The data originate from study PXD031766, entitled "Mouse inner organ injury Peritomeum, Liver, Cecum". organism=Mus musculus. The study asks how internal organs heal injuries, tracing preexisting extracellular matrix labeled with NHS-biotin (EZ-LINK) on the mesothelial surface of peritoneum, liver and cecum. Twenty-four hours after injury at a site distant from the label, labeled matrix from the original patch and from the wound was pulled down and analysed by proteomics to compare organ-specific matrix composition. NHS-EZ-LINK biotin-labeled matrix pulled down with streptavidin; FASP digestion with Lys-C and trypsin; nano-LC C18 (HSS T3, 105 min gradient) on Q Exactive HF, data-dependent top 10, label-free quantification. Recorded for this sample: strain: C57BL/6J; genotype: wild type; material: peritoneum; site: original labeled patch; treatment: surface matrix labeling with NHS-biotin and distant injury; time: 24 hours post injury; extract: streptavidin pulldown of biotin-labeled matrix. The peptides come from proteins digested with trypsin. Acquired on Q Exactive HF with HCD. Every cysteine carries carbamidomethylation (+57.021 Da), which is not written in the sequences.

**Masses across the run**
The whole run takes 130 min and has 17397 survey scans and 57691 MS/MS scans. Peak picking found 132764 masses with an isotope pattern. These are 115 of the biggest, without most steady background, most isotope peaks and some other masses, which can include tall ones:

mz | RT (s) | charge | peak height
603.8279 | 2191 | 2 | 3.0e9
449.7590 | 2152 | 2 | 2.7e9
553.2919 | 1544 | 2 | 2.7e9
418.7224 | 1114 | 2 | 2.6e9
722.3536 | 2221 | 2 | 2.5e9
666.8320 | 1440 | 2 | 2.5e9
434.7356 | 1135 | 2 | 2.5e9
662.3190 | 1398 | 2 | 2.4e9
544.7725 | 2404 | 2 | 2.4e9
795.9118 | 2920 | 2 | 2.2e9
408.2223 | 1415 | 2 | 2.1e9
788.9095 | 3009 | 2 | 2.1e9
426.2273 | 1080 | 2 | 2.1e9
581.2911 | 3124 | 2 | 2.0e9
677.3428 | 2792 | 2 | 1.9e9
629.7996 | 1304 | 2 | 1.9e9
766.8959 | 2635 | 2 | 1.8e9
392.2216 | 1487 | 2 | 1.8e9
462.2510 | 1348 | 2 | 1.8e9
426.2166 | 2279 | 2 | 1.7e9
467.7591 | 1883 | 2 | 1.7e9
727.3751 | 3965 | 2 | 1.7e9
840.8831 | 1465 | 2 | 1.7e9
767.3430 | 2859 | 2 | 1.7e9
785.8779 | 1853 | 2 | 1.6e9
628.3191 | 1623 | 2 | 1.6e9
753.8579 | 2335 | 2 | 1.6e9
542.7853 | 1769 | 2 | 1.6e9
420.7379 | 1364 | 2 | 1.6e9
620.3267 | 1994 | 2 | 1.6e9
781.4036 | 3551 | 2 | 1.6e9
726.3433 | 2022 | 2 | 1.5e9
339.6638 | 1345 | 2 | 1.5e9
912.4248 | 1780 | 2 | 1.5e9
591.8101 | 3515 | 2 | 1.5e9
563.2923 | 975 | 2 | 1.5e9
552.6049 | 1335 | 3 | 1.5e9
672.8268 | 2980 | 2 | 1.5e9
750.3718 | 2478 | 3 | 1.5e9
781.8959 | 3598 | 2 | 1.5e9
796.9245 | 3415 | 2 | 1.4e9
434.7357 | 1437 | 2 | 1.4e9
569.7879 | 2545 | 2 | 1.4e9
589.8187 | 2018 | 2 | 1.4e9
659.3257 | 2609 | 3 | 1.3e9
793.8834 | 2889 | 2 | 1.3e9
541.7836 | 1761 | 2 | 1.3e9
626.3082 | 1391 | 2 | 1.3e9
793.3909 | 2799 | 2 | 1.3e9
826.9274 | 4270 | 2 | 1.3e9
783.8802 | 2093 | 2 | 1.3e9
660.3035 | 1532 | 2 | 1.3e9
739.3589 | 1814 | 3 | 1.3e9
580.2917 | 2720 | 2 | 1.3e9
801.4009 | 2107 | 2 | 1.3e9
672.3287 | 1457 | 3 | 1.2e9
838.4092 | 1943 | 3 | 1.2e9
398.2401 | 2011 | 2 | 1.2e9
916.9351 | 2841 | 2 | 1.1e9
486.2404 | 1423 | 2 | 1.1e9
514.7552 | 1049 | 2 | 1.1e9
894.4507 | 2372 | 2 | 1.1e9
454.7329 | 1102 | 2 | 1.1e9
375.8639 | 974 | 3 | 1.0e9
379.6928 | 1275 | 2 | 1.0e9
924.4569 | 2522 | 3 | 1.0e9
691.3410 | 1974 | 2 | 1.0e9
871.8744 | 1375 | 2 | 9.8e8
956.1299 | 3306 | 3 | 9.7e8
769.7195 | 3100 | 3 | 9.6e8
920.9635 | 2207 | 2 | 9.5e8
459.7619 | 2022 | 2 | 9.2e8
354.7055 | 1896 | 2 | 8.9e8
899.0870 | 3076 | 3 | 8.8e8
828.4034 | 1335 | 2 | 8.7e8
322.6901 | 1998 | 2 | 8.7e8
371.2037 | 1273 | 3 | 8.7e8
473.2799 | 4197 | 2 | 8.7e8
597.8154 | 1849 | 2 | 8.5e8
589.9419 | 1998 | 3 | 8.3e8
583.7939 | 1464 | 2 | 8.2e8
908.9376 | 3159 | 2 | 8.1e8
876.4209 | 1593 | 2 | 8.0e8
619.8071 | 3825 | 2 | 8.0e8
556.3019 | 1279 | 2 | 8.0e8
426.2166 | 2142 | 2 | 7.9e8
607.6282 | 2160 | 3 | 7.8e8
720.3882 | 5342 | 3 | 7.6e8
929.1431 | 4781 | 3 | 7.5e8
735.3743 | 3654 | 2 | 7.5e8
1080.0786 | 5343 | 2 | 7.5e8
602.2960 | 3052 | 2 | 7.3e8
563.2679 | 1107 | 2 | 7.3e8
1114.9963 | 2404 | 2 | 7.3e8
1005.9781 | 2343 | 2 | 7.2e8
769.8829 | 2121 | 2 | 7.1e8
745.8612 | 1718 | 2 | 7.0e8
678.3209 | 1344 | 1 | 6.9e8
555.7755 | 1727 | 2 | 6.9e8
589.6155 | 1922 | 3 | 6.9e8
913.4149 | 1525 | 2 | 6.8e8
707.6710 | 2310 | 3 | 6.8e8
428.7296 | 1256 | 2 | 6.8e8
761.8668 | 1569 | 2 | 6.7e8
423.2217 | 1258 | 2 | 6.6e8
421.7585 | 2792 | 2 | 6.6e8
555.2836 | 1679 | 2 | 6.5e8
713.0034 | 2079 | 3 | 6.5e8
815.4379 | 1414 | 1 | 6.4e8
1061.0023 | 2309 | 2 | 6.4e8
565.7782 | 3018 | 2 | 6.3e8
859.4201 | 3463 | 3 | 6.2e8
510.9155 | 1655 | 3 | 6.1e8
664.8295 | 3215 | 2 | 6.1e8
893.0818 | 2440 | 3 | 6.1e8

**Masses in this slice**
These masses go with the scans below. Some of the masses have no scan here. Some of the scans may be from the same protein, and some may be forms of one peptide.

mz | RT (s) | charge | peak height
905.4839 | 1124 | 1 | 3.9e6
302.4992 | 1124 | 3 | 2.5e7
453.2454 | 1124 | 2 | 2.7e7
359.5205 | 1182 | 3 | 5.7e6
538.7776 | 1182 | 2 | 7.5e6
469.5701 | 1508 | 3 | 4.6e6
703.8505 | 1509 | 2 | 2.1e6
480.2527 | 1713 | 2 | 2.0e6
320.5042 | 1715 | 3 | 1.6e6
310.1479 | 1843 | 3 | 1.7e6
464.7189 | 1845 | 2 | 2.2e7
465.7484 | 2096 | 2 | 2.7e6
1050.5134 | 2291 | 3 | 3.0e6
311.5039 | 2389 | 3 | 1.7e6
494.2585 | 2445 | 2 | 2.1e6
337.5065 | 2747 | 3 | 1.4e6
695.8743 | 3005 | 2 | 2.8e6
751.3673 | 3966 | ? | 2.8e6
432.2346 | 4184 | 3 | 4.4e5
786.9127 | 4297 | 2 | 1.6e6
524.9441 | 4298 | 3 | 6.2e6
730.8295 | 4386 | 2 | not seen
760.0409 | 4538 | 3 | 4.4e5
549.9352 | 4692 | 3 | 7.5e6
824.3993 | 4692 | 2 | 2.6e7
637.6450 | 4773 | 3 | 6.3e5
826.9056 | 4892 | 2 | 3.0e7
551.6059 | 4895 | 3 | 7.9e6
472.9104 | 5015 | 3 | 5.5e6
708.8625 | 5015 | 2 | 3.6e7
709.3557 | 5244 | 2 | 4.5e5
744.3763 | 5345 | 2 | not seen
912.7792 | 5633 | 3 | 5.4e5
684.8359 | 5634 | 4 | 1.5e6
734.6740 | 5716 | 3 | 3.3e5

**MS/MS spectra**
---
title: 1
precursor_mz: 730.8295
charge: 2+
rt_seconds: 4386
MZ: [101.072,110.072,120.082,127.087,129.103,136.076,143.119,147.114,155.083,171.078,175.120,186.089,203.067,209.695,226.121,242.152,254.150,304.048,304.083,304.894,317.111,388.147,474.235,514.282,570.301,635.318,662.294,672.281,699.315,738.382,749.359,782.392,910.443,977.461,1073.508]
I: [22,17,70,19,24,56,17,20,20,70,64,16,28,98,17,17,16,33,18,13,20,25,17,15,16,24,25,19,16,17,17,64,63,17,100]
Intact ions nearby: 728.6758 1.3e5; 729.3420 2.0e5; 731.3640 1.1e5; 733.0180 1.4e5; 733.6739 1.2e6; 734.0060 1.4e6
Peak labels:
175.12,y1 +R
635.32,y5
782.39,y6 +F
910.44,y7 +Q
1073.51,y8 +Y
203.07,b2 +SD
317.11,b3 +N
388.15,b4 +A
186.09,int(NA)
101.07,Q immonium
120.08,F immonium
136.08,Y immonium
Candidate sequences:
* SDNAYQFMLTDR, probability 0.99
Protein: Myosin-4 (Myh4, Q5SX39) (or a close relative)

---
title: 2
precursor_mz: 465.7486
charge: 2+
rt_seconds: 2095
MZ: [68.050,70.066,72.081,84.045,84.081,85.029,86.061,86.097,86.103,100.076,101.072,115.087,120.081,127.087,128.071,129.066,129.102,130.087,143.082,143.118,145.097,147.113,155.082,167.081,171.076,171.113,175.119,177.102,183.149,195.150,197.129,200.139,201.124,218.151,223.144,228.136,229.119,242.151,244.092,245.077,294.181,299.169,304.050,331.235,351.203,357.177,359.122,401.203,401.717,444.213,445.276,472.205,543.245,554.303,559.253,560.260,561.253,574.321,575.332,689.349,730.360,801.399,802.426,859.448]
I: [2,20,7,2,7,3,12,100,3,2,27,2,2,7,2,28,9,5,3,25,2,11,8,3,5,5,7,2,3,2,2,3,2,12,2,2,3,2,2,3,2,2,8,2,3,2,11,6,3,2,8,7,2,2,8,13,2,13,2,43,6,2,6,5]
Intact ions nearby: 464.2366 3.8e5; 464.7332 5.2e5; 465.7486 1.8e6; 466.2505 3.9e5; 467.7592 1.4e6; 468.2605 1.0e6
Peak labels:
147.11,y1 +K
218.15,y2 +A
331.24,y3 +I
445.28,y4 +N
223.14,y4++
574.32,y5 +E
689.35,y6 +D
802.43,y7 +L
401.72,y7++
859.45,y8 +G
129.07,b2 +AG
242.15,b3 +L
357.18,b4 +D
129.10,y1-H2O
130.09,y1-NH3
200.14,y2-H2O
201.12,y2-NH3
101.07,a2
143.12,int(GL-CO)
171.11,int(GL)
228.14,int(NI)
229.12,int(LD)
244.09,int(EN)
245.08,int(DE)
359.12,int(DEN)
472.21,int(LDEN)
84.05,E-H2O immonium
84.08,K-NH3 immonium
86.10,L/I immonium
Candidate sequences:
* AGLDENIAK, probability 0.99
Protein: Myosin-4 (Myh4, Q5SX39) (or a close relative)

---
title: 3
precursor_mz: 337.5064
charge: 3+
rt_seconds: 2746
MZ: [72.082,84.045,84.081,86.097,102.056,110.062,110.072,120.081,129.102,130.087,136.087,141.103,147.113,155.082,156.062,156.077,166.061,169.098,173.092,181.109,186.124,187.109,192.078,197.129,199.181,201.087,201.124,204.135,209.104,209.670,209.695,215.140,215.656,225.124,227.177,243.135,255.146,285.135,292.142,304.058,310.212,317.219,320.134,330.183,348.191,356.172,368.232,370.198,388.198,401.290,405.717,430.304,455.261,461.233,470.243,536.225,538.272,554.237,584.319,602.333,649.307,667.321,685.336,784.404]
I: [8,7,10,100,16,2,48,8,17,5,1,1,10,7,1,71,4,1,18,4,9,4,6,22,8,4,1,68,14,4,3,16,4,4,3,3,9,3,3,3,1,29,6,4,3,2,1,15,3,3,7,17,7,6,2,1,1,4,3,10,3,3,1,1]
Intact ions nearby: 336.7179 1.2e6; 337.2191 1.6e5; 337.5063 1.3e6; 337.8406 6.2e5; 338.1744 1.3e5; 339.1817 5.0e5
Peak labels:
156.08,y1 +H
255.15,y2 +V
368.23,y3 +L
455.26,y4 +S
602.33,y5 +F
370.20,y6++ +H
405.72,y7++ +A
470.24,y8++ +E
201.09,b2 +AE
584.32,y5-H2O
461.23,y8-H2O++
173.09,a2
181.11,int(AH-CO)
201.12,int(SL)
209.10,int(AH)
285.14,int(HF)
330.18,int(FSL-H2O)
348.19,int(FSL)
356.17,int(AHF)
72.08,V immonium
84.05,E-H2O immonium
86.10,L/I immonium
102.06,E immonium
110.07,H immonium
120.08,F immonium
Candidate sequences:
* AEAHFSLVH, probability 0.99
Protein: Myosin-4 (Myh4, Q5SX39) (or a close relative)

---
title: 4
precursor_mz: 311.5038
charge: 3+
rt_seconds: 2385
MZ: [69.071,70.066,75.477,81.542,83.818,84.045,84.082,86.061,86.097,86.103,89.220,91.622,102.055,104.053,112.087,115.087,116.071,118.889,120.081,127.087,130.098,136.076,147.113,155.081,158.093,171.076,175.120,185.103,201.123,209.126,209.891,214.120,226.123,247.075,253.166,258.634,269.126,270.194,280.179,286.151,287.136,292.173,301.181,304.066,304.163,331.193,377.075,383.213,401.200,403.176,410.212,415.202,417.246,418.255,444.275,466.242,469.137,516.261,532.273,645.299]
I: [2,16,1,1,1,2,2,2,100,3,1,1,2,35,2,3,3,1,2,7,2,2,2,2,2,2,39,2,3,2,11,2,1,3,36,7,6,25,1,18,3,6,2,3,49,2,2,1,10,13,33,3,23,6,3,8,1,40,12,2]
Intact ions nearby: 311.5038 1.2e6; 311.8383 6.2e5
Peak labels:
175.12,y1 +R
304.16,y2 +E
417.25,y3 +L
209.13,y3++
532.27,y4 +D
410.21,y6++ +RM
270.19,b2 +LR
201.12,b3++ +M
516.26,b4 +D
258.63,b4++
158.09,y1-NH3
286.15,y2-H2O
287.14,y2-NH3
645.30,y5-H2O
253.17,b2-NH3
127.09,b2-NH3++
247.08,int(MD)
403.18,int(RMD)
84.05,E-H2O immonium
86.10,L/I immonium
102.06,E immonium
104.05,M immonium
112.09,R-NH3 immonium
Candidate sequences:
* LRMDLER, probability 0.50
* IRMDLER, probability 0.50
Protein: Myosin-4 (Myh4, Q5SX39) (or a close relative)

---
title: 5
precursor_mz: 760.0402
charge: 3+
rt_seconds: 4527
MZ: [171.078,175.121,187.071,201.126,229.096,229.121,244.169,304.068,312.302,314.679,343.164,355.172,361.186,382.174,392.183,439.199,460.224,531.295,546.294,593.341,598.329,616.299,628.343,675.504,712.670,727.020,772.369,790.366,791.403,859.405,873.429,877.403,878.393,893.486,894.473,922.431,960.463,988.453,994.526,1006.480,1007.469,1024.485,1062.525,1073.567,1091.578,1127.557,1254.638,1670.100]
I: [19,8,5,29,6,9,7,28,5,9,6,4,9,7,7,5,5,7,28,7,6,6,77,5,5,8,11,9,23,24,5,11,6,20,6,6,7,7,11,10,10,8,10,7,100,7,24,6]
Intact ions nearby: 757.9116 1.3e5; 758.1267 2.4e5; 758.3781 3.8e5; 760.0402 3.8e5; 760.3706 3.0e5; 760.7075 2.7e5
Peak labels:
244.17,y2 +PK
593.34,y5 +VYS
893.49,y8 +SNV
994.53,y9 +T
1091.58,y10 +P
546.29,y10++
1254.64,y11 +Y
790.37,b7
877.40,b8 +S
1024.49,b9 +F
1073.57,y10-H2O
772.37,b7-H2O
859.41,b8-H2O
1006.48,b9-H2O
1007.47,b9-NH3
Candidate sequences:
* QPVSTYNSFYPTSNVVYSPK, probability 0.90
Protein: Keratin-associated protein 15-1 (Krtap15-1, Q9QZU5) (or a close relative), a common contaminant

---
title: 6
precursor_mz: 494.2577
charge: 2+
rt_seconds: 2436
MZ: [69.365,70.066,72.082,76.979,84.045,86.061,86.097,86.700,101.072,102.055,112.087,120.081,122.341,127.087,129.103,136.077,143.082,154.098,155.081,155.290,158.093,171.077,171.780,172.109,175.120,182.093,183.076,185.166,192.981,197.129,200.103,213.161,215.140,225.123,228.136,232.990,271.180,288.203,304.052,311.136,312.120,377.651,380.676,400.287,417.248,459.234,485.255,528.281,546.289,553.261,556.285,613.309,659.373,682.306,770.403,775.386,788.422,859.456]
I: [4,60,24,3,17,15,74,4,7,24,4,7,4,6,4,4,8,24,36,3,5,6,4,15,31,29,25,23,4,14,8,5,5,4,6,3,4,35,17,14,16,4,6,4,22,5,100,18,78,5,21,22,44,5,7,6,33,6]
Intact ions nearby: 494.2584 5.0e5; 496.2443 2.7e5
Peak labels:
175.12,y1 +R
288.20,y2 +L
417.25,y3 +E
546.29,y4 +E
659.37,y5 +I
788.42,y6 +E
859.46,y7 +A
200.10,b2 +QA
158.09,y1-NH3
271.18,y2-NH3
528.28,y4-H2O
770.40,y6-H2O
182.09,b2-H2O
183.08,b2-NH3
311.14,b3-H2O
312.12,b3-NH3
553.26,b5-H2O
682.31,b6-H2O
101.07,a1
172.11,a2
485.26,precursor-H2O++
84.05,E-H2O immonium
86.10,L/I immonium
102.06,E immonium
112.09,R-NH3 immonium
Candidate sequences:
* QAEIEELR, probability 0.50
* QAELEELR, probability 0.50
Protein: Myosin-4 (Myh4, Q5SX39) (or a close relative)

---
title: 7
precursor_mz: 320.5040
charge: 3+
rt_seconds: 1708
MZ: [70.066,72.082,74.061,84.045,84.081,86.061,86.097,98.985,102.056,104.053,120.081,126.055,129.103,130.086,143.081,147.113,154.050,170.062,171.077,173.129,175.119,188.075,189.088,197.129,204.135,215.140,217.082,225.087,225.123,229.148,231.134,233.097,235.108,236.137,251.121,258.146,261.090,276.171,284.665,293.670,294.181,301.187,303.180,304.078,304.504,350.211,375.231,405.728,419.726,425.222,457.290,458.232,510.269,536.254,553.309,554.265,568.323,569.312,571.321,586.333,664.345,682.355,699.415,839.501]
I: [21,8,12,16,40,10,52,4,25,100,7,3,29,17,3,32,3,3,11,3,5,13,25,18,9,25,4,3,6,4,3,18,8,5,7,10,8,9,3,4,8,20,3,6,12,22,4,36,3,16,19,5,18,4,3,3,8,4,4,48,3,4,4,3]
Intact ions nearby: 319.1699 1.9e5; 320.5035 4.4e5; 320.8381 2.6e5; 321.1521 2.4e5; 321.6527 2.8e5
Peak labels:
147.11,y1 +K
74.06,y1++
204.14,y2 +G
301.19,y3 +P
457.29,y4 +R
229.15,y4++
586.33,y5 +E
293.67,y5++
699.42,y6 +L
350.21,y6++
261.09,b2 +ME
129.10,y1-H2O
130.09,y1-NH3
568.32,y5-H2O
569.31,y5-NH3
284.67,y5-H2O++
405.73,y7-H2O++
233.10,a2
70.07,P immonium
84.05,E-H2O immonium
84.08,K-NH3 immonium
86.10,L/I immonium
102.06,E immonium
104.05,M immonium
Candidate sequences:
* MELERPGK, probability 0.99
Protein: Fibrinogen alpha chain (Fga, E9PV24)

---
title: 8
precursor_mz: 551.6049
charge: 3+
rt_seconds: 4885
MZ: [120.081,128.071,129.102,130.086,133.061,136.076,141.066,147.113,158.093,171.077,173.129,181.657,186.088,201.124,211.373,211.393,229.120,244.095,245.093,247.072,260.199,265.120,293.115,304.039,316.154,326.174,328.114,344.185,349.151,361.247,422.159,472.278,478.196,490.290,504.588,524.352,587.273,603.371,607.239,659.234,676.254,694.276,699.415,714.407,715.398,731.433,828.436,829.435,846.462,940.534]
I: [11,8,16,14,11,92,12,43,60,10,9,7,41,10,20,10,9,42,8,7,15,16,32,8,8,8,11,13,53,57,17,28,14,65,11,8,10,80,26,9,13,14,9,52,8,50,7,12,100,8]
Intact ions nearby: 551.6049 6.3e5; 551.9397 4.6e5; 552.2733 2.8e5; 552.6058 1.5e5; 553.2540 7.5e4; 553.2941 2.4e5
Peak labels:
147.11,y1 +K
260.20,y2 +L
361.25,y3 +T
490.29,y4 +E
603.37,y5 +L
731.43,y6 +Q
846.46,y7 +D
186.09,b2 +NA
349.15,b3 +Y
478.20,b4 +E
607.24,b5 +E
694.28,b6 +S
129.10,y1-H2O
130.09,y1-NH3
472.28,y4-H2O
714.41,y6-NH3
829.44,y7-NH3
676.25,b6-H2O
158.09,a2
173.13,int(SL-CO)
201.12,int(SL)
229.12,int(LD)
244.10,int(DQ)
265.12,int(YE-CO)
293.12,int(YE)
316.15,int(SLD)
326.17,int(LET-H2O)
344.19,int(LET)
422.16,int(YEE)
136.08,Y immonium
Candidate sequences:
* NAYEESLDQLETLK, probability 0.99
Protein: Myosin-4 (Myh4, Q5SX39) (or a close relative)

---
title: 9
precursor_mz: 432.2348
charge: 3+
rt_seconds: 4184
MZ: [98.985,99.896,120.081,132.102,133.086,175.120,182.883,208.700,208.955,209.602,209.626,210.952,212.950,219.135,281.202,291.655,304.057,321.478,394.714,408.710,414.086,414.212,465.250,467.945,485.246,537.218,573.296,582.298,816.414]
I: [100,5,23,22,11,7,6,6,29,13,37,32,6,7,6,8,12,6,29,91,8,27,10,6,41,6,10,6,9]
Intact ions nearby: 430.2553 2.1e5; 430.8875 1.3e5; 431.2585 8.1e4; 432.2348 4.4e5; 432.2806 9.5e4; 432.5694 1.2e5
Peak labels:
132.10,y1 +I
219.14,y2 +S
414.21,b3 +RQE
485.25,b4 +A
582.30,b5 +P
291.66,b5++
816.41,b7 +PH
408.71,b7++
465.25,b8++ +I
573.30,b10-H2O++
120.08,F immonium
Candidate sequences:
* RQEAPPHIFSI, probability 0.99
Protein: Myosin-4 (Myh4, Q5SX39) (or a close relative)

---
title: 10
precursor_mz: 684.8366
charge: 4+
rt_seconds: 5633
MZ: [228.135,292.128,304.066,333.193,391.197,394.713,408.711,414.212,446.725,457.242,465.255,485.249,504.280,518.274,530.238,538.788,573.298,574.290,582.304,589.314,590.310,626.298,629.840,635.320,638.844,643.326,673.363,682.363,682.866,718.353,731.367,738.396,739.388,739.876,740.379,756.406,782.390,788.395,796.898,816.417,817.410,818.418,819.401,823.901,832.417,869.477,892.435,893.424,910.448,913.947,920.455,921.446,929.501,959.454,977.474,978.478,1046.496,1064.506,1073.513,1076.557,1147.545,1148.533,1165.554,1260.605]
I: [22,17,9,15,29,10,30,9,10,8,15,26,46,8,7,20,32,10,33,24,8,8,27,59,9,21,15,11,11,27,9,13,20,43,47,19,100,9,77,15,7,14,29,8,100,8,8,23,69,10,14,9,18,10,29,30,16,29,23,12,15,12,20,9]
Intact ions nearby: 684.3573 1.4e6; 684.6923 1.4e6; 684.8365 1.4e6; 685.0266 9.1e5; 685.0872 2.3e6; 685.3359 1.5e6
Against scan 1, this peptide measures about 1275.67 Da heavier. The peaks in common include that scan's y5, y6, y7 and y8.
Peak labels:
391.20,y3 +TDR
504.28,y4 +L
635.32,y5 +M
782.39,y6 +F
910.45,y7 +Q
1073.51,y8 +Y
414.21,b3 +RQE
485.25,b4 +A
582.30,b5 +P
816.42,b7 +PH
408.71,b7++
929.50,b8 +I
465.26,b8++
538.79,b9++ +F
638.84,b11++ +SI
682.36,b12++ +S
739.88,b13++ +D
796.90,b14++ +N
832.42,b15++ +A
913.95,b16++ +Y
892.44,y7-H2O
893.42,y7-NH3
446.73,y7-H2O++
573.30,b10-H2O++
629.84,b11-H2O++
673.36,b12-H2O++
731.37,b13-NH3++
823.90,b15-NH3++
292.13,int(YQ)
682.87,b12++ isotope
740.38,b13++ isotope
Candidate sequences:
* RQEAPPHIFSISDNAYQFMLTDR, probability 0.99
Protein: Myosin-4 (Myh4, Q5SX39) (or a close relative)

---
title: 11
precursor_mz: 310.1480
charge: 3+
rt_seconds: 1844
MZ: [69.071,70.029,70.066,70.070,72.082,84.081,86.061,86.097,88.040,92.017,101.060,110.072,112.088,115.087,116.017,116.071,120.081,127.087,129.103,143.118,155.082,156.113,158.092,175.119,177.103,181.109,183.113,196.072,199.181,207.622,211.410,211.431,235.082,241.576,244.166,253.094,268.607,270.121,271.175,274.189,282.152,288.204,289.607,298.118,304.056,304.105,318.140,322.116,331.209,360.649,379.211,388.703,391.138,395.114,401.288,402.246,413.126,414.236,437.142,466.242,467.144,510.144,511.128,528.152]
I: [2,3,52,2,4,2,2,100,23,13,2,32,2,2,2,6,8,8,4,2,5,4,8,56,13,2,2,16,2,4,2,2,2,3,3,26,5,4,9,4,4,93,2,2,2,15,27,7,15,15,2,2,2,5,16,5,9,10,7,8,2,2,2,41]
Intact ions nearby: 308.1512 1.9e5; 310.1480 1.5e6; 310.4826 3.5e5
Peak labels:
175.12,y1 +R
288.20,y2 +L
401.29,y3 +L
253.09,b2 +HD
413.13,b3 +C
528.15,b4 +D
158.09,y1-NH3
271.18,y2-NH3
235.08,b2-H2O
395.11,b3-H2O
510.14,b4-H2O
86.10,L/I immonium
88.04,D immonium
110.07,H immonium
112.09,R-NH3 immonium
Candidate sequences:
* HDCDLLR, probability 0.99
Protein: Myosin-4 (Myh4, Q5SX39) (or a close relative)

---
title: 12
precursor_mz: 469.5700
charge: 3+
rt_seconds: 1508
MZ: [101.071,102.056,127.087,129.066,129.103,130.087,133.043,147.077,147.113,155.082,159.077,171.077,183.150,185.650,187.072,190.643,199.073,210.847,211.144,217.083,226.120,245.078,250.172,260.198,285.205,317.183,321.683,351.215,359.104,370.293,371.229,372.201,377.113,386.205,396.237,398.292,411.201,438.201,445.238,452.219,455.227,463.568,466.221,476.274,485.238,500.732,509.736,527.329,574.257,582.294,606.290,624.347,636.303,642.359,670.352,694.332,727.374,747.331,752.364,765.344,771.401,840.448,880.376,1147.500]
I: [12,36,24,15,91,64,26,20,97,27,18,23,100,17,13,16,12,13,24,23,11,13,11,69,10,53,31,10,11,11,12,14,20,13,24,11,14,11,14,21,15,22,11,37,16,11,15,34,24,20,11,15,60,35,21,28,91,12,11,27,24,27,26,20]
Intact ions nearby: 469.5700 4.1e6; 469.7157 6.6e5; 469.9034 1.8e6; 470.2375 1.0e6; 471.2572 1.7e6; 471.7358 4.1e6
Peak labels:
147.11,y1 +K
260.20,y2 +L
476.27,y4 +SE
636.30,y5 +C
765.34,y6 +E
880.38,y7 +D
285.21,b2 +RK
398.29,b3 +L
527.33,b4 +E
642.36,b5 +D
321.68,b5++
771.40,b6 +E
386.21,b6++
466.22,b7++ +C
509.74,b8++ +S
1147.50,b9 +E
574.26,b9++
129.10,y1-H2O
130.09,y1-NH3
371.23,y3-H2O
747.33,y6-H2O
190.64,b3-H2O++
624.35,b5-H2O
500.73,b8-H2O++
370.29,a3
463.57,precursor-H2O+++
199.07,int(SE-H2O)
217.08,int(SE)
245.08,int(ED)
359.10,int(ECS-H2O)
377.11,int(ECS)
102.06,E immonium
133.04,C(cam) immonium
Candidate sequences:
* RKLEDECSELK, probability 0.99
Protein: Myosin-4 (Myh4, Q5SX39) (or a close relative)

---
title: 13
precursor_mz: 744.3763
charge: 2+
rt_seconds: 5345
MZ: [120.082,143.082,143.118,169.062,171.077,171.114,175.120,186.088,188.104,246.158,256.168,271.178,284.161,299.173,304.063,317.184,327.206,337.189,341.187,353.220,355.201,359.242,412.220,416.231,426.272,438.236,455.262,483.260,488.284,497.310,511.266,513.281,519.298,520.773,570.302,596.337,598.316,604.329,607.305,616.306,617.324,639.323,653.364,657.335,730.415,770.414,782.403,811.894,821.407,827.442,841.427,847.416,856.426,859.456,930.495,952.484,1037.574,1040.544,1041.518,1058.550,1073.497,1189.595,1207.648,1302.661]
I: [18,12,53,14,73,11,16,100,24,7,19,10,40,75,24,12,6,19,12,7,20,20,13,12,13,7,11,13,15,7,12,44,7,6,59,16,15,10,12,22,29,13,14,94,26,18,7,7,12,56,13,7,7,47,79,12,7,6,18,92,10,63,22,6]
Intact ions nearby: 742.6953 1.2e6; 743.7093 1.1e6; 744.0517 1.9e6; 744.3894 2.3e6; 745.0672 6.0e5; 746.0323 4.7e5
Peak labels:
246.16,y2 +RA
359.24,y3 +L
488.28,y4 +E
617.32,y5 +E
730.42,y6 +I
859.46,y7 +E
930.50,y8 +A
1058.55,y9 +Q
1189.60,y10 +M
186.09,b2 +AN
299.17,b3 +L
1040.54,y9-H2O
1041.52,y9-NH3
520.77,y9-H2O++
169.06,b2-NH3
271.18,a3
Candidate sequences:
* ANLMQAEIEELRA, probability 0.90
Protein: Myosin-4 (Myh4, Q5SX39)

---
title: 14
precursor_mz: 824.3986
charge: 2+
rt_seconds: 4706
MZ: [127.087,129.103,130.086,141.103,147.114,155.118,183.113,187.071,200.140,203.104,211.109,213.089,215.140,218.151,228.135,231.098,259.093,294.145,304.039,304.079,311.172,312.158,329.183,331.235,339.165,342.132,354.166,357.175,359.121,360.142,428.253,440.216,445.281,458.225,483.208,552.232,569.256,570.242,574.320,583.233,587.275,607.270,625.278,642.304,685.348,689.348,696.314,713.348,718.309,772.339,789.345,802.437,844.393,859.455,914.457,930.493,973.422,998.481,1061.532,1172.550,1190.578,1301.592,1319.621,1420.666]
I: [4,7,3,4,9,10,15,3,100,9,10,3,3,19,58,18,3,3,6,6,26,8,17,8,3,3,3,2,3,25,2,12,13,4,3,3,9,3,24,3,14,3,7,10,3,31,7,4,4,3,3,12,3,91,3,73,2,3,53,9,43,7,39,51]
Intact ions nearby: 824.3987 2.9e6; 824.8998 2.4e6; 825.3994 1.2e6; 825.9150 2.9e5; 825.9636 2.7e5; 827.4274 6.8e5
Compared with scan 2, the neutral mass is about 717.30 Da heavier. Shared peaks include that scan's y1, y2, y3, y4, y5, y6, y7 and y8.
Peak labels:
147.11,y1 +K
218.15,y2 +A
331.24,y3 +I
445.28,y4 +N
574.32,y5 +E
689.35,y6 +D
802.44,y7 +L
859.46,y8 +G
930.49,y9 +A
1061.53,y10 +M
1190.58,y11 +E
1319.62,y12 +E
1420.67,y13 +T
228.14,b2 +NL
329.18,b3 +T
458.23,b4 +E
587.28,b5 +E
718.31,b6 +M
789.35,b7 +A
129.10,y1-H2O
130.09,y1-NH3
428.25,y4-NH3
211.11,b2-NH3
311.17,b3-H2O
312.16,b3-NH3
440.22,b4-H2O
569.26,b5-H2O
570.24,b5-NH3
200.14,a2
203.10,int(TE-CO)
213.09,int(TE-H2O)
215.14,int(LT)
231.10,int(TE)
259.09,int(EE)
339.17,int(ENI-H2O)
342.13,int(TEE-H2O)
357.18,int(ENI)
359.12,int(DEN)
360.14,int(TEE)
Candidate sequences:
* NLTEEMAGLDENIAK, probability 0.99
Protein: Myosin-4 (Myh4, Q5SX39) (or a close relative)

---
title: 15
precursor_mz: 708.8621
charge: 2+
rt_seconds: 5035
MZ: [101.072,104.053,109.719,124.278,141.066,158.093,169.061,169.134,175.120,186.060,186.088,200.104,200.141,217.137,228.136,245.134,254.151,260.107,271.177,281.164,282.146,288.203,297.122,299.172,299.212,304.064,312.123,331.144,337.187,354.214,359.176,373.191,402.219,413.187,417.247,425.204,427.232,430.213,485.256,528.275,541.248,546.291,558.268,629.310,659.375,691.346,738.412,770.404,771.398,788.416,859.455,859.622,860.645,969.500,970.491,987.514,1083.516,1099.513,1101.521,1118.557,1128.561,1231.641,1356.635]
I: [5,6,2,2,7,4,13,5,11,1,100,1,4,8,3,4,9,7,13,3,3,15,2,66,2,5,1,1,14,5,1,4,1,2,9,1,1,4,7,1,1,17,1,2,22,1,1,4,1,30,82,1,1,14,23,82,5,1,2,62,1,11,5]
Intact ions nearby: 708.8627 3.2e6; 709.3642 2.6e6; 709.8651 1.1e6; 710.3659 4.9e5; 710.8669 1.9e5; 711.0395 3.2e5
Against scan 13, this peptide measures about 71.03 Da lighter. The peaks in common include that scan's b2 and b3. Shifted by that mass: that scan's y4 to 417.25 (y3 here), y5 to 546.29 (y4 here), y6 to 659.38 (y5 here), y7 to 788.42 (y6 here), y8 to 859.46 (y7 here).
Peak labels:
175.12,y1 +R
288.20,y2 +L
417.25,y3 +E
546.29,y4 +E
659.38,y5 +I
788.42,y6 +E
859.46,y7 +A
987.51,y8 +Q
1118.56,y9 +M
1231.64,y10 +L
186.09,b2 +AN
299.17,b3 +L
430.21,b4 +M
558.27,b5 +Q
629.31,b6 +A
528.28,y4-H2O
770.40,y6-H2O
771.40,y6-NH3
969.50,y8-H2O
970.49,y8-NH3
485.26,y8-H2O++
1101.52,y9-NH3
169.06,b2-NH3
281.16,b3-H2O
282.15,b3-NH3
413.19,b4-NH3
541.25,b5-NH3
158.09,a2
271.18,a3
402.22,a4
200.10,int(QA)
200.14,int(NL-CO)
217.14,int(LM-CO)
228.14,int(NL)
245.13,int(LM)
260.11,int(MQ)
331.14,int(MQA)
359.18,int(NLM)
373.19,int(LMQ)
101.07,Q immonium
104.05,M immonium
Candidate sequences:
* ANLMQAEIEELR, probability 0.99
Protein: Myosin-4 (Myh4, Q5SX39)

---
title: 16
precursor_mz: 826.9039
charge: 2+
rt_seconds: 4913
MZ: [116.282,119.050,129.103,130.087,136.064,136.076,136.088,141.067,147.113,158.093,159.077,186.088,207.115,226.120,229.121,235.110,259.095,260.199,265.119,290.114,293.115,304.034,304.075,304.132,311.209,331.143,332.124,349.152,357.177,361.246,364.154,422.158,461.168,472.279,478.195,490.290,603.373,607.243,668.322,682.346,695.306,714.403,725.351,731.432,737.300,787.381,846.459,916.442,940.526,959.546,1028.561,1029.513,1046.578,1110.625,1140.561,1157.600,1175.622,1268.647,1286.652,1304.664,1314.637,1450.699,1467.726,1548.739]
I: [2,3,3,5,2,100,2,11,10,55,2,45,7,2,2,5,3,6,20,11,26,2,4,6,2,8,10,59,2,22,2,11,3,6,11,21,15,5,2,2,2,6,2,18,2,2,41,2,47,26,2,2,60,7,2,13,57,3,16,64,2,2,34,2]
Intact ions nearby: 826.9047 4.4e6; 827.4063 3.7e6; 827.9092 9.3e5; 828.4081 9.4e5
Same neutral mass as scan 8, at another charge and at about the same time. Recurring here: that scan's b5, y1, y2, y3, y4, y5, y6 and y7.
Peak labels:
147.11,y1 +K
260.20,y2 +L
361.25,y3 +T
490.29,y4 +E
603.37,y5 +L
731.43,y6 +Q
846.46,y7 +D
959.55,y8 +L
1046.58,y9 +S
1175.62,y10 +E
1304.66,y11 +E
1467.73,y12 +Y
186.09,b2 +NA
349.15,b3 +Y
478.20,b4 +E
607.24,b5 +E
129.10,y1-H2O
130.09,y1-NH3
472.28,y4-H2O
714.40,y6-NH3
1028.56,y9-H2O
1157.60,y10-H2O
1286.65,y11-H2O
1450.70,y12-NH3
331.14,b3-H2O
332.12,b3-NH3
461.17,b4-NH3
158.09,a2
207.12,int(AY-CO)
229.12,int(LD)
235.11,int(AY)
259.10,int(EE)
265.12,int(YE-CO)
293.12,int(YE)
357.18,int(LDQ)
364.15,int(AYE)
422.16,int(YEE)
136.08,Y immonium
Candidate sequences:
* NAYEESLDQLETLK, probability 0.99
Protein: Myosin-4 (Myh4, Q5SX39) (or a close relative)

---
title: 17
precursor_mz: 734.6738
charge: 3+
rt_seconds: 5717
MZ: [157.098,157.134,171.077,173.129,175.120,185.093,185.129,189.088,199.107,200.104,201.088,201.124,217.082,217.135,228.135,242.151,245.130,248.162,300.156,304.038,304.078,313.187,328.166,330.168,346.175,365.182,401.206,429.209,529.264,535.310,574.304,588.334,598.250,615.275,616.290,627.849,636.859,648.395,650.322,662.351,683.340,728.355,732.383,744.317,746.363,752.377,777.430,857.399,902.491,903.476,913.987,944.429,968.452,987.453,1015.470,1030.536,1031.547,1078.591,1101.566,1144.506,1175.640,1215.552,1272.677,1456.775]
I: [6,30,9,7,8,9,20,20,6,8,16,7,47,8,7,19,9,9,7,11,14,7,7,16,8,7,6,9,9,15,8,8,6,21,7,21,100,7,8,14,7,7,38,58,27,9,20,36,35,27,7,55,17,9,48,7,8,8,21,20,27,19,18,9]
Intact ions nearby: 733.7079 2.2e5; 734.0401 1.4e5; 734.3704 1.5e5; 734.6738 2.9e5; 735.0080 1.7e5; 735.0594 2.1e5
Peak labels: none
Candidate sequences: unidentified

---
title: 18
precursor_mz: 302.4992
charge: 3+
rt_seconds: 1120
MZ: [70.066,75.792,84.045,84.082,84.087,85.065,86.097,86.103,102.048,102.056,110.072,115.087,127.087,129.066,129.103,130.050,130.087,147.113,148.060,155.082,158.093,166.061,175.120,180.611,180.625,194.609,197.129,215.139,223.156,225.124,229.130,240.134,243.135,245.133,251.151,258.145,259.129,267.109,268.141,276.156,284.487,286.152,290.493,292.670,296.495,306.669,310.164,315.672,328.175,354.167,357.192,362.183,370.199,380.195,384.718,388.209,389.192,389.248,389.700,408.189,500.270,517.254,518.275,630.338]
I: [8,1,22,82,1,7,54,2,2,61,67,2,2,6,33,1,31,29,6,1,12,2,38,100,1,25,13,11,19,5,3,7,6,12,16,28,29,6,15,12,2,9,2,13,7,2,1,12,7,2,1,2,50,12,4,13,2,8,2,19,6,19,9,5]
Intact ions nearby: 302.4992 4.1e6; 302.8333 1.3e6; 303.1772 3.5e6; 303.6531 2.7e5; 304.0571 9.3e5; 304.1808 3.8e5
Peak labels:
147.11,y1 +K
276.16,y2 +E
328.18,y5++ +HEL
384.72,y6++ +I
251.15,b2 +HI
388.21,b3 +H
194.61,b3++
517.25,b4 +E
259.13,b4++
630.34,b5 +L
315.67,b5++
380.20,b6++ +E
129.10,y1-H2O
130.09,y1-NH3
258.15,y2-H2O
500.27,y4-H2O
370.20,b3-H2O
306.67,b5-H2O++
223.16,a2
296.50,precursor-H2O+++
215.14,int(EL-CO)
225.12,int(EL-H2O)
243.14,int(EL)
267.11,int(HE)
84.05,E-H2O immonium
84.08,K-NH3 immonium
86.10,L/I immonium
102.06,E immonium
110.07,H immonium
Candidate sequences:
* HIHELEK, probability 0.99
Protein: Myosin-4 (Myh4, Q5SX39) (or a close relative)

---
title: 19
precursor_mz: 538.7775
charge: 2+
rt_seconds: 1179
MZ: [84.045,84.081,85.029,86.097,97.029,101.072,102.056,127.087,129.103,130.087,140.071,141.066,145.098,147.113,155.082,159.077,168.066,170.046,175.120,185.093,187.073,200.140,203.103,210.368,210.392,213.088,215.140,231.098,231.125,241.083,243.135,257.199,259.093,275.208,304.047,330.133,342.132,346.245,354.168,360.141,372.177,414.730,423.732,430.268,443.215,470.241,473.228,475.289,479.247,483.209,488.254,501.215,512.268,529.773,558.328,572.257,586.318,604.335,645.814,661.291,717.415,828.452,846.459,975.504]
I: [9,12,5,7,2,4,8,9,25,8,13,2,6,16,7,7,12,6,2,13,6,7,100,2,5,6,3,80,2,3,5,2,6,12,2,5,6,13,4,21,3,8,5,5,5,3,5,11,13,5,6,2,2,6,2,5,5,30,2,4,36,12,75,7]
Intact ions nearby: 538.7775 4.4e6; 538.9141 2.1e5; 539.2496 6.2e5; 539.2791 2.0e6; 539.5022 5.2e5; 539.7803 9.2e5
Peak labels:
147.11,y1 +K
275.21,y2 +K
346.25,y3 +A
475.29,y4 +E
604.34,y5 +E
717.42,y6 +L
846.46,y7 +E
423.73,y7++
975.50,y8 +E
488.25,y8++
231.10,b2 +TE
360.14,b3 +E
473.23,b4 +L
129.10,y1-H2O
130.09,y1-NH3
257.20,y2-H2O
586.32,y5-H2O
828.45,y7-H2O
414.73,y7-H2O++
479.25,y8-H2O++
213.09,b2-H2O
342.13,b3-H2O
203.10,a2
529.77,precursor-H2O++
200.14,int(AK)
215.14,int(EL-CO)
241.08,int(EE-H2O)
243.14,int(EL)
259.09,int(EE)
330.13,int(EEA)
354.17,int(EEL-H2O)
372.18,int(EEL)
443.22,int(LEEA)
84.05,E-H2O immonium
84.08,K-NH3 immonium
86.10,L/I immonium
102.06,E immonium
Candidate sequences:
* TEELEEAKK, probability 0.99
Protein: Myosin-4 (Myh4, Q5SX39) (or a close relative)

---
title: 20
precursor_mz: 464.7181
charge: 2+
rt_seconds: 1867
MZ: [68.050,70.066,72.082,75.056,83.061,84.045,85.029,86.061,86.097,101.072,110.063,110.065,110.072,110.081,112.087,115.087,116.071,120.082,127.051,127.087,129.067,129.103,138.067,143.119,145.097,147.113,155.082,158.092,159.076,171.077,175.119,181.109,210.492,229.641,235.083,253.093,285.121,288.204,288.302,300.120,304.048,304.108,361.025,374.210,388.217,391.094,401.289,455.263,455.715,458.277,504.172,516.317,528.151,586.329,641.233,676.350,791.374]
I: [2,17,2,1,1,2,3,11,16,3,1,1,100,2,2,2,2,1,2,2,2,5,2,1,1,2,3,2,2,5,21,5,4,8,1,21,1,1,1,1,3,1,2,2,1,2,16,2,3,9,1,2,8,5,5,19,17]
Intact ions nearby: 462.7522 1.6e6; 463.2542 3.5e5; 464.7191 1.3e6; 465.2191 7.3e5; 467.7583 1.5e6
Same neutral mass as scan 11, at another charge and at about the same time. The peaks in common include that scan's b2, b4, y1, y2 and y3.
Peak labels:
175.12,y1 +R
288.20,y2 +L
401.29,y3 +L
516.32,y4 +D
676.35,y5 +C
791.37,y6 +D
253.09,b2 +HD
528.15,b4 +CD
641.23,b5 +L
158.09,y1-NH3
235.08,b2-H2O
455.72,precursor-H2O++
391.09,int(DCD)
86.10,L/I immonium
110.07,H immonium
112.09,R-NH3 immonium
Candidate sequences:
* HDCDLLR, probability 0.99
Protein: Myosin-4 (Myh4, Q5SX39) (or a close relative)

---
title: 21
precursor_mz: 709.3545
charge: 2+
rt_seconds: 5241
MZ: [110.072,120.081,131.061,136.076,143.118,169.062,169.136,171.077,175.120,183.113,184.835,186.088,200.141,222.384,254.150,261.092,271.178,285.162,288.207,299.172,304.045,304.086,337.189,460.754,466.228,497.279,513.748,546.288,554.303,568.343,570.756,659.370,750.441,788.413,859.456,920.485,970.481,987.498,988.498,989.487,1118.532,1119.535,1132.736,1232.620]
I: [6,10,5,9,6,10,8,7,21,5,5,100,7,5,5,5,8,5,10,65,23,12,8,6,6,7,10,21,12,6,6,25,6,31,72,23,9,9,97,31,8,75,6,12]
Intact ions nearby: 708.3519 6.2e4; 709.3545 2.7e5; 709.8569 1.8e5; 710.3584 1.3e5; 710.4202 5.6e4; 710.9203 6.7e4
Relative to scan 15, this peptide measures about 0.98 Da heavier. Recurring here: that scan's b2, b3, y1, y2, y4, y5, y6 and y7. Shifted by that mass: that scan's y8 to 988.50, y9 to 1119.54, y10 to 1232.62.
Peak labels:
175.12,y1 +R
288.21,y2 +L
546.29,y4 +EE
659.37,y5 +I
788.41,y6 +E
859.46,y7 +A
988.50,y8 +Q(deam)
1119.54,y9 +M
1232.62,y10 +L
186.09,b2 +AN
299.17,b3 +L
970.48,y8-H2O
169.06,b2-NH3
271.18,a3
261.09,int(MQ(deam))
Candidate sequences:
* ANLMQ(deam)AEIEELR, probability 0.99
Protein: Myosin-4 (Myh4, Q5SX39)

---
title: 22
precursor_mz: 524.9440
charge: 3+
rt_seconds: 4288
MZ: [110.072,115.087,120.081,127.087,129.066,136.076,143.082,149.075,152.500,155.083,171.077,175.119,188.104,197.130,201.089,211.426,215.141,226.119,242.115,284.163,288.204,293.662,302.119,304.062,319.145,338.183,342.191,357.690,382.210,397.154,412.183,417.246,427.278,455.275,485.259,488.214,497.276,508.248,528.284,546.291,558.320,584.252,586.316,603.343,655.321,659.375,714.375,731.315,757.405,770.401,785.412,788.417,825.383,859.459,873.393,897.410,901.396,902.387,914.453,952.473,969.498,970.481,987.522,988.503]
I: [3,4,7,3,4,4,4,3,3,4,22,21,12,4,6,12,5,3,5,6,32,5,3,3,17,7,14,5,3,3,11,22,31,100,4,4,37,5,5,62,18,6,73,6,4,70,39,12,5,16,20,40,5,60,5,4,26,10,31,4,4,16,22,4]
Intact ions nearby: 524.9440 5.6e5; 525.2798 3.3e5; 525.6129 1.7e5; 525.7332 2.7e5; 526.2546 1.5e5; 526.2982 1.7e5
Against scan 15, this peptide measures about 156.10 Da heavier. The peaks in common include scan 15's y1, y2, y3, y4, y5, y6, y7 and y8. Shifted by that mass: that scan's b2 to 342.19 (b3 here), b3 to 455.28 (b4 here), b4 to 586.32 (b5 here), b5 to 714.38 (b6 here), b6 to 785.41 (b7 here).
Peak labels:
175.12,y1 +R
288.20,y2 +L
417.25,y3 +E
546.29,y4 +E
659.38,y5 +I
788.42,y6 +E
859.46,y7 +A
987.52,y8 +Q
342.19,b3 +RAN
455.28,b4 +L
586.32,b5 +M
293.66,b5++
714.38,b6 +Q
357.69,b6++
785.41,b7 +A
914.45,b8 +E
528.28,y4-H2O
770.40,y6-H2O
969.50,y8-H2O
970.48,y8-NH3
485.26,y8-H2O++
427.28,a4
558.32,a5
201.09,int(AE)
Candidate sequences:
* RANLMQAEIEELR, probability 0.99
Protein: Myosin-4 (Myh4, Q5SX39)

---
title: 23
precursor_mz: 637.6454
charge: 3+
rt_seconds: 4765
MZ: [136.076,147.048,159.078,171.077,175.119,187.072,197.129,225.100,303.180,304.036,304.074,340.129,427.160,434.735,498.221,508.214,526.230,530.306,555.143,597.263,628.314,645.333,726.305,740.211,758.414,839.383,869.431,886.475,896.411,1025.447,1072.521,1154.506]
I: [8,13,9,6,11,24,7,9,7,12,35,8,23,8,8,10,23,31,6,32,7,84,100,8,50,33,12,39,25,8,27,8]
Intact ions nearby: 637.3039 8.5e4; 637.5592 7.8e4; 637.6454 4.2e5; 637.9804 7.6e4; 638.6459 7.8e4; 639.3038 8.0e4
Peak labels:
175.12,y1 +R
303.18,y2 +Q
530.31,y4 +NL
645.33,y5 +D
758.41,y6 +I
886.48,y7 +Q
1072.52,y9 +GE
225.10,b2 +H(ox)A
340.13,b3 +D
427.16,b4 +S
526.23,b5 +V
597.26,b6 +A
726.31,b7 +E
839.38,b8 +L
896.41,b9 +G
1025.45,b10 +E
628.31,y5-NH3
869.43,y7-NH3
434.74,y7-H2O++
508.21,b5-H2O
159.08,int(AD-CO)
187.07,int(AD)
Candidate sequences:
* H(ox)ADSVAELGEQIDNLQR, probability 0.75
Protein: Myosin-4 (Myh4, Q5SX39) (or a close relative), if the peptide is right

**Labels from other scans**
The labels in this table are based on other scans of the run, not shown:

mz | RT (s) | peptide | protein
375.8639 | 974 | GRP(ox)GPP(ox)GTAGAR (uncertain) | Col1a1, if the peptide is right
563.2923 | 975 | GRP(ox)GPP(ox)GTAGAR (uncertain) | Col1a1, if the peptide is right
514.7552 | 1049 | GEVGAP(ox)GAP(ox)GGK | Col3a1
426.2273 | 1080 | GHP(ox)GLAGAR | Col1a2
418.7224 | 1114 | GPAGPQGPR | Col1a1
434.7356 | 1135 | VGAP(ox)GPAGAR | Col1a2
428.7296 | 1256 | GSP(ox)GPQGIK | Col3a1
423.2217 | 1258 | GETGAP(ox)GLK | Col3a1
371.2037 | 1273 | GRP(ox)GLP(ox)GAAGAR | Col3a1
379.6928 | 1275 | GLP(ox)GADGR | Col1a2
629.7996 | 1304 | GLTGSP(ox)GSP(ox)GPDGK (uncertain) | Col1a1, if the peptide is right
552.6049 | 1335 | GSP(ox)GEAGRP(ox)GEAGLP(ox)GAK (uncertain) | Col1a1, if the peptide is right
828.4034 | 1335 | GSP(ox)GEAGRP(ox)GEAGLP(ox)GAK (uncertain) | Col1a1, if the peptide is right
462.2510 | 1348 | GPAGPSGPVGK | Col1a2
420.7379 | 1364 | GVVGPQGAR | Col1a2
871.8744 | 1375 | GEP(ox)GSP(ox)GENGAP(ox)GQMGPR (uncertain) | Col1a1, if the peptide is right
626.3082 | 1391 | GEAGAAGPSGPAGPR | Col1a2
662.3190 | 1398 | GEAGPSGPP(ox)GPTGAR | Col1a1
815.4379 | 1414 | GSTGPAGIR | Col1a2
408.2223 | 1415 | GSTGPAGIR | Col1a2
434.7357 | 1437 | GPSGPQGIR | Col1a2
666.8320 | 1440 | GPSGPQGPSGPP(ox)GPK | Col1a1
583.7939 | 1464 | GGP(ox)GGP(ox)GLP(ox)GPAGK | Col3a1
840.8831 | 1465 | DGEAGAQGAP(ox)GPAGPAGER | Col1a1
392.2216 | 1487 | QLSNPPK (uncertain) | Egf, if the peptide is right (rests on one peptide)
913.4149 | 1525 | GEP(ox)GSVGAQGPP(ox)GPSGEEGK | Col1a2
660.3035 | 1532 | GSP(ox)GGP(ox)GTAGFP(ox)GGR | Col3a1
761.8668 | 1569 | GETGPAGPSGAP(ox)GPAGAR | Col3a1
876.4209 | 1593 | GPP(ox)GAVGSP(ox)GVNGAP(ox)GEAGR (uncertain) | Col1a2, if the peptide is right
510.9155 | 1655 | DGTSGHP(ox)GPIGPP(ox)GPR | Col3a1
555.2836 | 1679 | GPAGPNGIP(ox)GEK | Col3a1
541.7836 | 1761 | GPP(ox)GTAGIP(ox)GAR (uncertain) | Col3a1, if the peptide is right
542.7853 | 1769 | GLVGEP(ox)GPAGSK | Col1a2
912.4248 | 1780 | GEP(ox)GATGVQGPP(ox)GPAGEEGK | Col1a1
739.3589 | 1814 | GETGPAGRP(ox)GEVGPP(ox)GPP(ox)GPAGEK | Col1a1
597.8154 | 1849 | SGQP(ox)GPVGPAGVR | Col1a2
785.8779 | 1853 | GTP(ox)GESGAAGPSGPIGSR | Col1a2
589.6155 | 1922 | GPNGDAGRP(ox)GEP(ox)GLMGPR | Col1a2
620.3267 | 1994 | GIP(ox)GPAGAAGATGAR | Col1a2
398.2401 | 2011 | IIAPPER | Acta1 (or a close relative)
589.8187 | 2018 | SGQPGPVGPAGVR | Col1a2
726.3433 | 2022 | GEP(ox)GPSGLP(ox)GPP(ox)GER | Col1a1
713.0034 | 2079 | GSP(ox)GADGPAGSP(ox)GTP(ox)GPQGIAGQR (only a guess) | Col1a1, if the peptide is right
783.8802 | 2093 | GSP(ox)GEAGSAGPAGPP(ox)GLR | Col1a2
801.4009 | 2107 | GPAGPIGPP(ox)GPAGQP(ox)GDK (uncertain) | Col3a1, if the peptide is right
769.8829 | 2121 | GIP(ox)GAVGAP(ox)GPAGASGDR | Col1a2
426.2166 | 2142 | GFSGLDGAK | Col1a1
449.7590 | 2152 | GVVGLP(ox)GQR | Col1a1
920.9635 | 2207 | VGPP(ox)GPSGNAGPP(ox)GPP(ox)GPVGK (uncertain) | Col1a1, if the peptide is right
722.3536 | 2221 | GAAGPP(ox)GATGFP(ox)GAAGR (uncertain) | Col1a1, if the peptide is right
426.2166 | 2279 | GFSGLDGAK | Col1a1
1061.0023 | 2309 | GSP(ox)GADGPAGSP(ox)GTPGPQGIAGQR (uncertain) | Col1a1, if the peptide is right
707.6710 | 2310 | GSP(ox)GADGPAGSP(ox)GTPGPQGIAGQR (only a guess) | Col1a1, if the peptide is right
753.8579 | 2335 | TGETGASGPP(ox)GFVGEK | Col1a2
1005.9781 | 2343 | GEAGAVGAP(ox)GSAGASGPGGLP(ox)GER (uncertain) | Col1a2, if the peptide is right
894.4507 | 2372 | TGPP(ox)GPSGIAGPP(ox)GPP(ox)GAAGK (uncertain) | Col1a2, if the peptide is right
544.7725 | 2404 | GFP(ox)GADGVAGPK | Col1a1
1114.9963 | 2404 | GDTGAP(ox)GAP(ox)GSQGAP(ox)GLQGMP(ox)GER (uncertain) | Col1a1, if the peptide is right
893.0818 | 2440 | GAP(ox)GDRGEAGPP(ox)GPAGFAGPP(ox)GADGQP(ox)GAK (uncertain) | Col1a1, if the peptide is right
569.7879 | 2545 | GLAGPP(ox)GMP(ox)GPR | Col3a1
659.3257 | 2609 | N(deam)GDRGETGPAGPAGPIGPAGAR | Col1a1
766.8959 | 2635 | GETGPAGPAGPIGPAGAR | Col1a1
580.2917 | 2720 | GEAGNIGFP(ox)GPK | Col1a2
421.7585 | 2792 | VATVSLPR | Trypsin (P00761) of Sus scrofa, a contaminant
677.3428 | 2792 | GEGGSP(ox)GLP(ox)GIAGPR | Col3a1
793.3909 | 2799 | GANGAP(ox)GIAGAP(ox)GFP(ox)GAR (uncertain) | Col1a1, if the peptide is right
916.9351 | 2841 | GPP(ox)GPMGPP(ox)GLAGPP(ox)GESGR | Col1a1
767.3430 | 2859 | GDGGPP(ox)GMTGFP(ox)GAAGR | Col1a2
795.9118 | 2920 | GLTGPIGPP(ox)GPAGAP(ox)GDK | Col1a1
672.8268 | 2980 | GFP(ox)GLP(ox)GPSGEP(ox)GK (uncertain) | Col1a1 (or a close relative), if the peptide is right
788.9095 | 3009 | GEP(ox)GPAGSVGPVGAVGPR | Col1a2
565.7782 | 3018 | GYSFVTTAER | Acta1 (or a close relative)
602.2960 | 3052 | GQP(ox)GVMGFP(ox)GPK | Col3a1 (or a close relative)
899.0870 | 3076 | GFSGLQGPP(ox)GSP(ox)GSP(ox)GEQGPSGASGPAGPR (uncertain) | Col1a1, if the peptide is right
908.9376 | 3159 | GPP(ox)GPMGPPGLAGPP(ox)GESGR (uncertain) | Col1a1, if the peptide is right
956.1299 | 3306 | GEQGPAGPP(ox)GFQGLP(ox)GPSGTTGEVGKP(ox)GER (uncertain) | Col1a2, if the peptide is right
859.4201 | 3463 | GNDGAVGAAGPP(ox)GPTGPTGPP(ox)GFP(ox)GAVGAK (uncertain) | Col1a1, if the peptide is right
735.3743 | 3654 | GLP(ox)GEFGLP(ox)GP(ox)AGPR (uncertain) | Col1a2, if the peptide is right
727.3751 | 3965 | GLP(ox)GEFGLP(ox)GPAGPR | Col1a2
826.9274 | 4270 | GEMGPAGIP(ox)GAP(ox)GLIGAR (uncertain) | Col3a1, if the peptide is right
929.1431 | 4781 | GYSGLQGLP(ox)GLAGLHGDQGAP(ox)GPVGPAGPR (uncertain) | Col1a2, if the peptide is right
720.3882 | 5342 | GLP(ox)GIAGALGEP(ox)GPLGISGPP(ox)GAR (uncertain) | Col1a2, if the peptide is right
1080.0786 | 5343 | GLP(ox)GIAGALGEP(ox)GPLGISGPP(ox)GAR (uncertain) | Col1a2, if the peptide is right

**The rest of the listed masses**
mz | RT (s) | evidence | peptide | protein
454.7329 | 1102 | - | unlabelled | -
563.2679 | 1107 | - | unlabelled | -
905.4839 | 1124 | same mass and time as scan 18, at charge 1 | HIHELEK | Myh4 (or a close relative)
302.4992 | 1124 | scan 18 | HIHELEK | Myh4 (or a close relative)
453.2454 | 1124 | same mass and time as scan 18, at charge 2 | HIHELEK | Myh4 (or a close relative)
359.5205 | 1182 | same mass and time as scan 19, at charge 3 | TEELEEAKK | Myh4 (or a close relative)
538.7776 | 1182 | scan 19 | TEELEEAKK | Myh4 (or a close relative)
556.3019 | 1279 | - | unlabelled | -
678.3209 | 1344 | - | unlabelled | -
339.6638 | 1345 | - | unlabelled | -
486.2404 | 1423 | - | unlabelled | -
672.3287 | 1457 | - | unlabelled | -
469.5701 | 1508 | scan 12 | RKLEDECSELK | Myh4 (or a close relative)
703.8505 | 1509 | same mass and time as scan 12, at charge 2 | RKLEDECSELK | Myh4 (or a close relative)
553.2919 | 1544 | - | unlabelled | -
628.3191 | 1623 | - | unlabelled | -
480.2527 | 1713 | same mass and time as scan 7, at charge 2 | MELERPGK | Fga
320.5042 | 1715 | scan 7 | MELERPGK | Fga
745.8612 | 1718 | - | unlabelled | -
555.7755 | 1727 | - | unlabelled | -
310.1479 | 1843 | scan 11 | HDCDLLR | Myh4 (or a close relative)
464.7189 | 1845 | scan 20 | HDCDLLR | Myh4 (or a close relative)
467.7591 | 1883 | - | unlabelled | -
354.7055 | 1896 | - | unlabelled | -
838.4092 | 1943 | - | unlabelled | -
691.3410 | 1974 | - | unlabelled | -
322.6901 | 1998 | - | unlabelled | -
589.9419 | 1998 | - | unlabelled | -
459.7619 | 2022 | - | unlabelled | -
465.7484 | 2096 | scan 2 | AGLDENIAK | Myh4 (or a close relative)
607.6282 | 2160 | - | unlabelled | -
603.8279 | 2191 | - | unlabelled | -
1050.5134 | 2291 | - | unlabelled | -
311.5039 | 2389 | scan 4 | LRMDLER (I or L uncertain) | Myh4 (or a close relative)
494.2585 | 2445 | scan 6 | QAEIEELR (I or L uncertain) | Myh4 (or a close relative)
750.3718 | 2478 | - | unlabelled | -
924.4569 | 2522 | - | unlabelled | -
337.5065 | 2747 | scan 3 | AEAHFSLVH | Myh4 (or a close relative)
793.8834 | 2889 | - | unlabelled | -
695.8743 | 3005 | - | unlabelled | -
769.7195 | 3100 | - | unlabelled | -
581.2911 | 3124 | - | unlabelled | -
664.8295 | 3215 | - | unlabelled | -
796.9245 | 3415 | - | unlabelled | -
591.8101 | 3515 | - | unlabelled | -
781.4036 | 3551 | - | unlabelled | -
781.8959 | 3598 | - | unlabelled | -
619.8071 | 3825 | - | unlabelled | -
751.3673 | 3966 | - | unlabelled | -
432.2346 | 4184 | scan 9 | RQEAPPHIFSI | Myh4 (or a close relative)
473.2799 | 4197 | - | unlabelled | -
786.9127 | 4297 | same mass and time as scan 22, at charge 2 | RANLMQAEIEELR | Myh4
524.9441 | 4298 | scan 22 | RANLMQAEIEELR | Myh4
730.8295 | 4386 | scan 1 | SDNAYQFMLTDR | Myh4 (or a close relative)
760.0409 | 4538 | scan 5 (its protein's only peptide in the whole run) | QPVSTYNSFYPTSNVVYSPK | Krtap15-1 (or a close relative), a contaminant (rests on one peptide)
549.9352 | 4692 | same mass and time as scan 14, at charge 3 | NLTEEMAGLDENIAK | Myh4 (or a close relative)
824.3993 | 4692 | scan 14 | NLTEEMAGLDENIAK | Myh4 (or a close relative)
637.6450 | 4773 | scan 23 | H(ox)ADSVAELGEQIDNLQR (uncertain) | Myh4 (or a close relative), if the peptide is right
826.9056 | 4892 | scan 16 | NAYEESLDQLETLK | Myh4 (or a close relative)
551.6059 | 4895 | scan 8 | NAYEESLDQLETLK | Myh4 (or a close relative)
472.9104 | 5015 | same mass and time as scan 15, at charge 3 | ANLMQAEIEELR | Myh4
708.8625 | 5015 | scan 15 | ANLMQAEIEELR | Myh4
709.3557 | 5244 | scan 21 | ANLMQ(deam)AEIEELR | Myh4
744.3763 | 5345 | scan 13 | ANLMQAEIEELRA | Myh4
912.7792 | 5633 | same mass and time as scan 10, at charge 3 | RQEAPPHIFSISDNAYQFMLTDR | Myh4 (or a close relative)
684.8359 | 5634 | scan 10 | RQEAPPHIFSISDNAYQFMLTDR | Myh4 (or a close relative)
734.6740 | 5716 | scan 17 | unlabelled | -

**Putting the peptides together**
- Scans 1, 2, 3, 4, 6, 8, 9, 10, 11, 12, 13, 14, 15, 16, 18, 19, 20, 21 and 22: 16 peptides of Myosin-4 (Myh4, Q5SX39). These scans cover residues 148-170, 576-584, 945-955, 981-995, 1048-1054, 1342-1348, 1387-1395, 1490-1503, 1526-1532 and 1681-1694 of its 1939 residues. 13 of the peptides could also come from a close relative. Scan 23 may belong here too.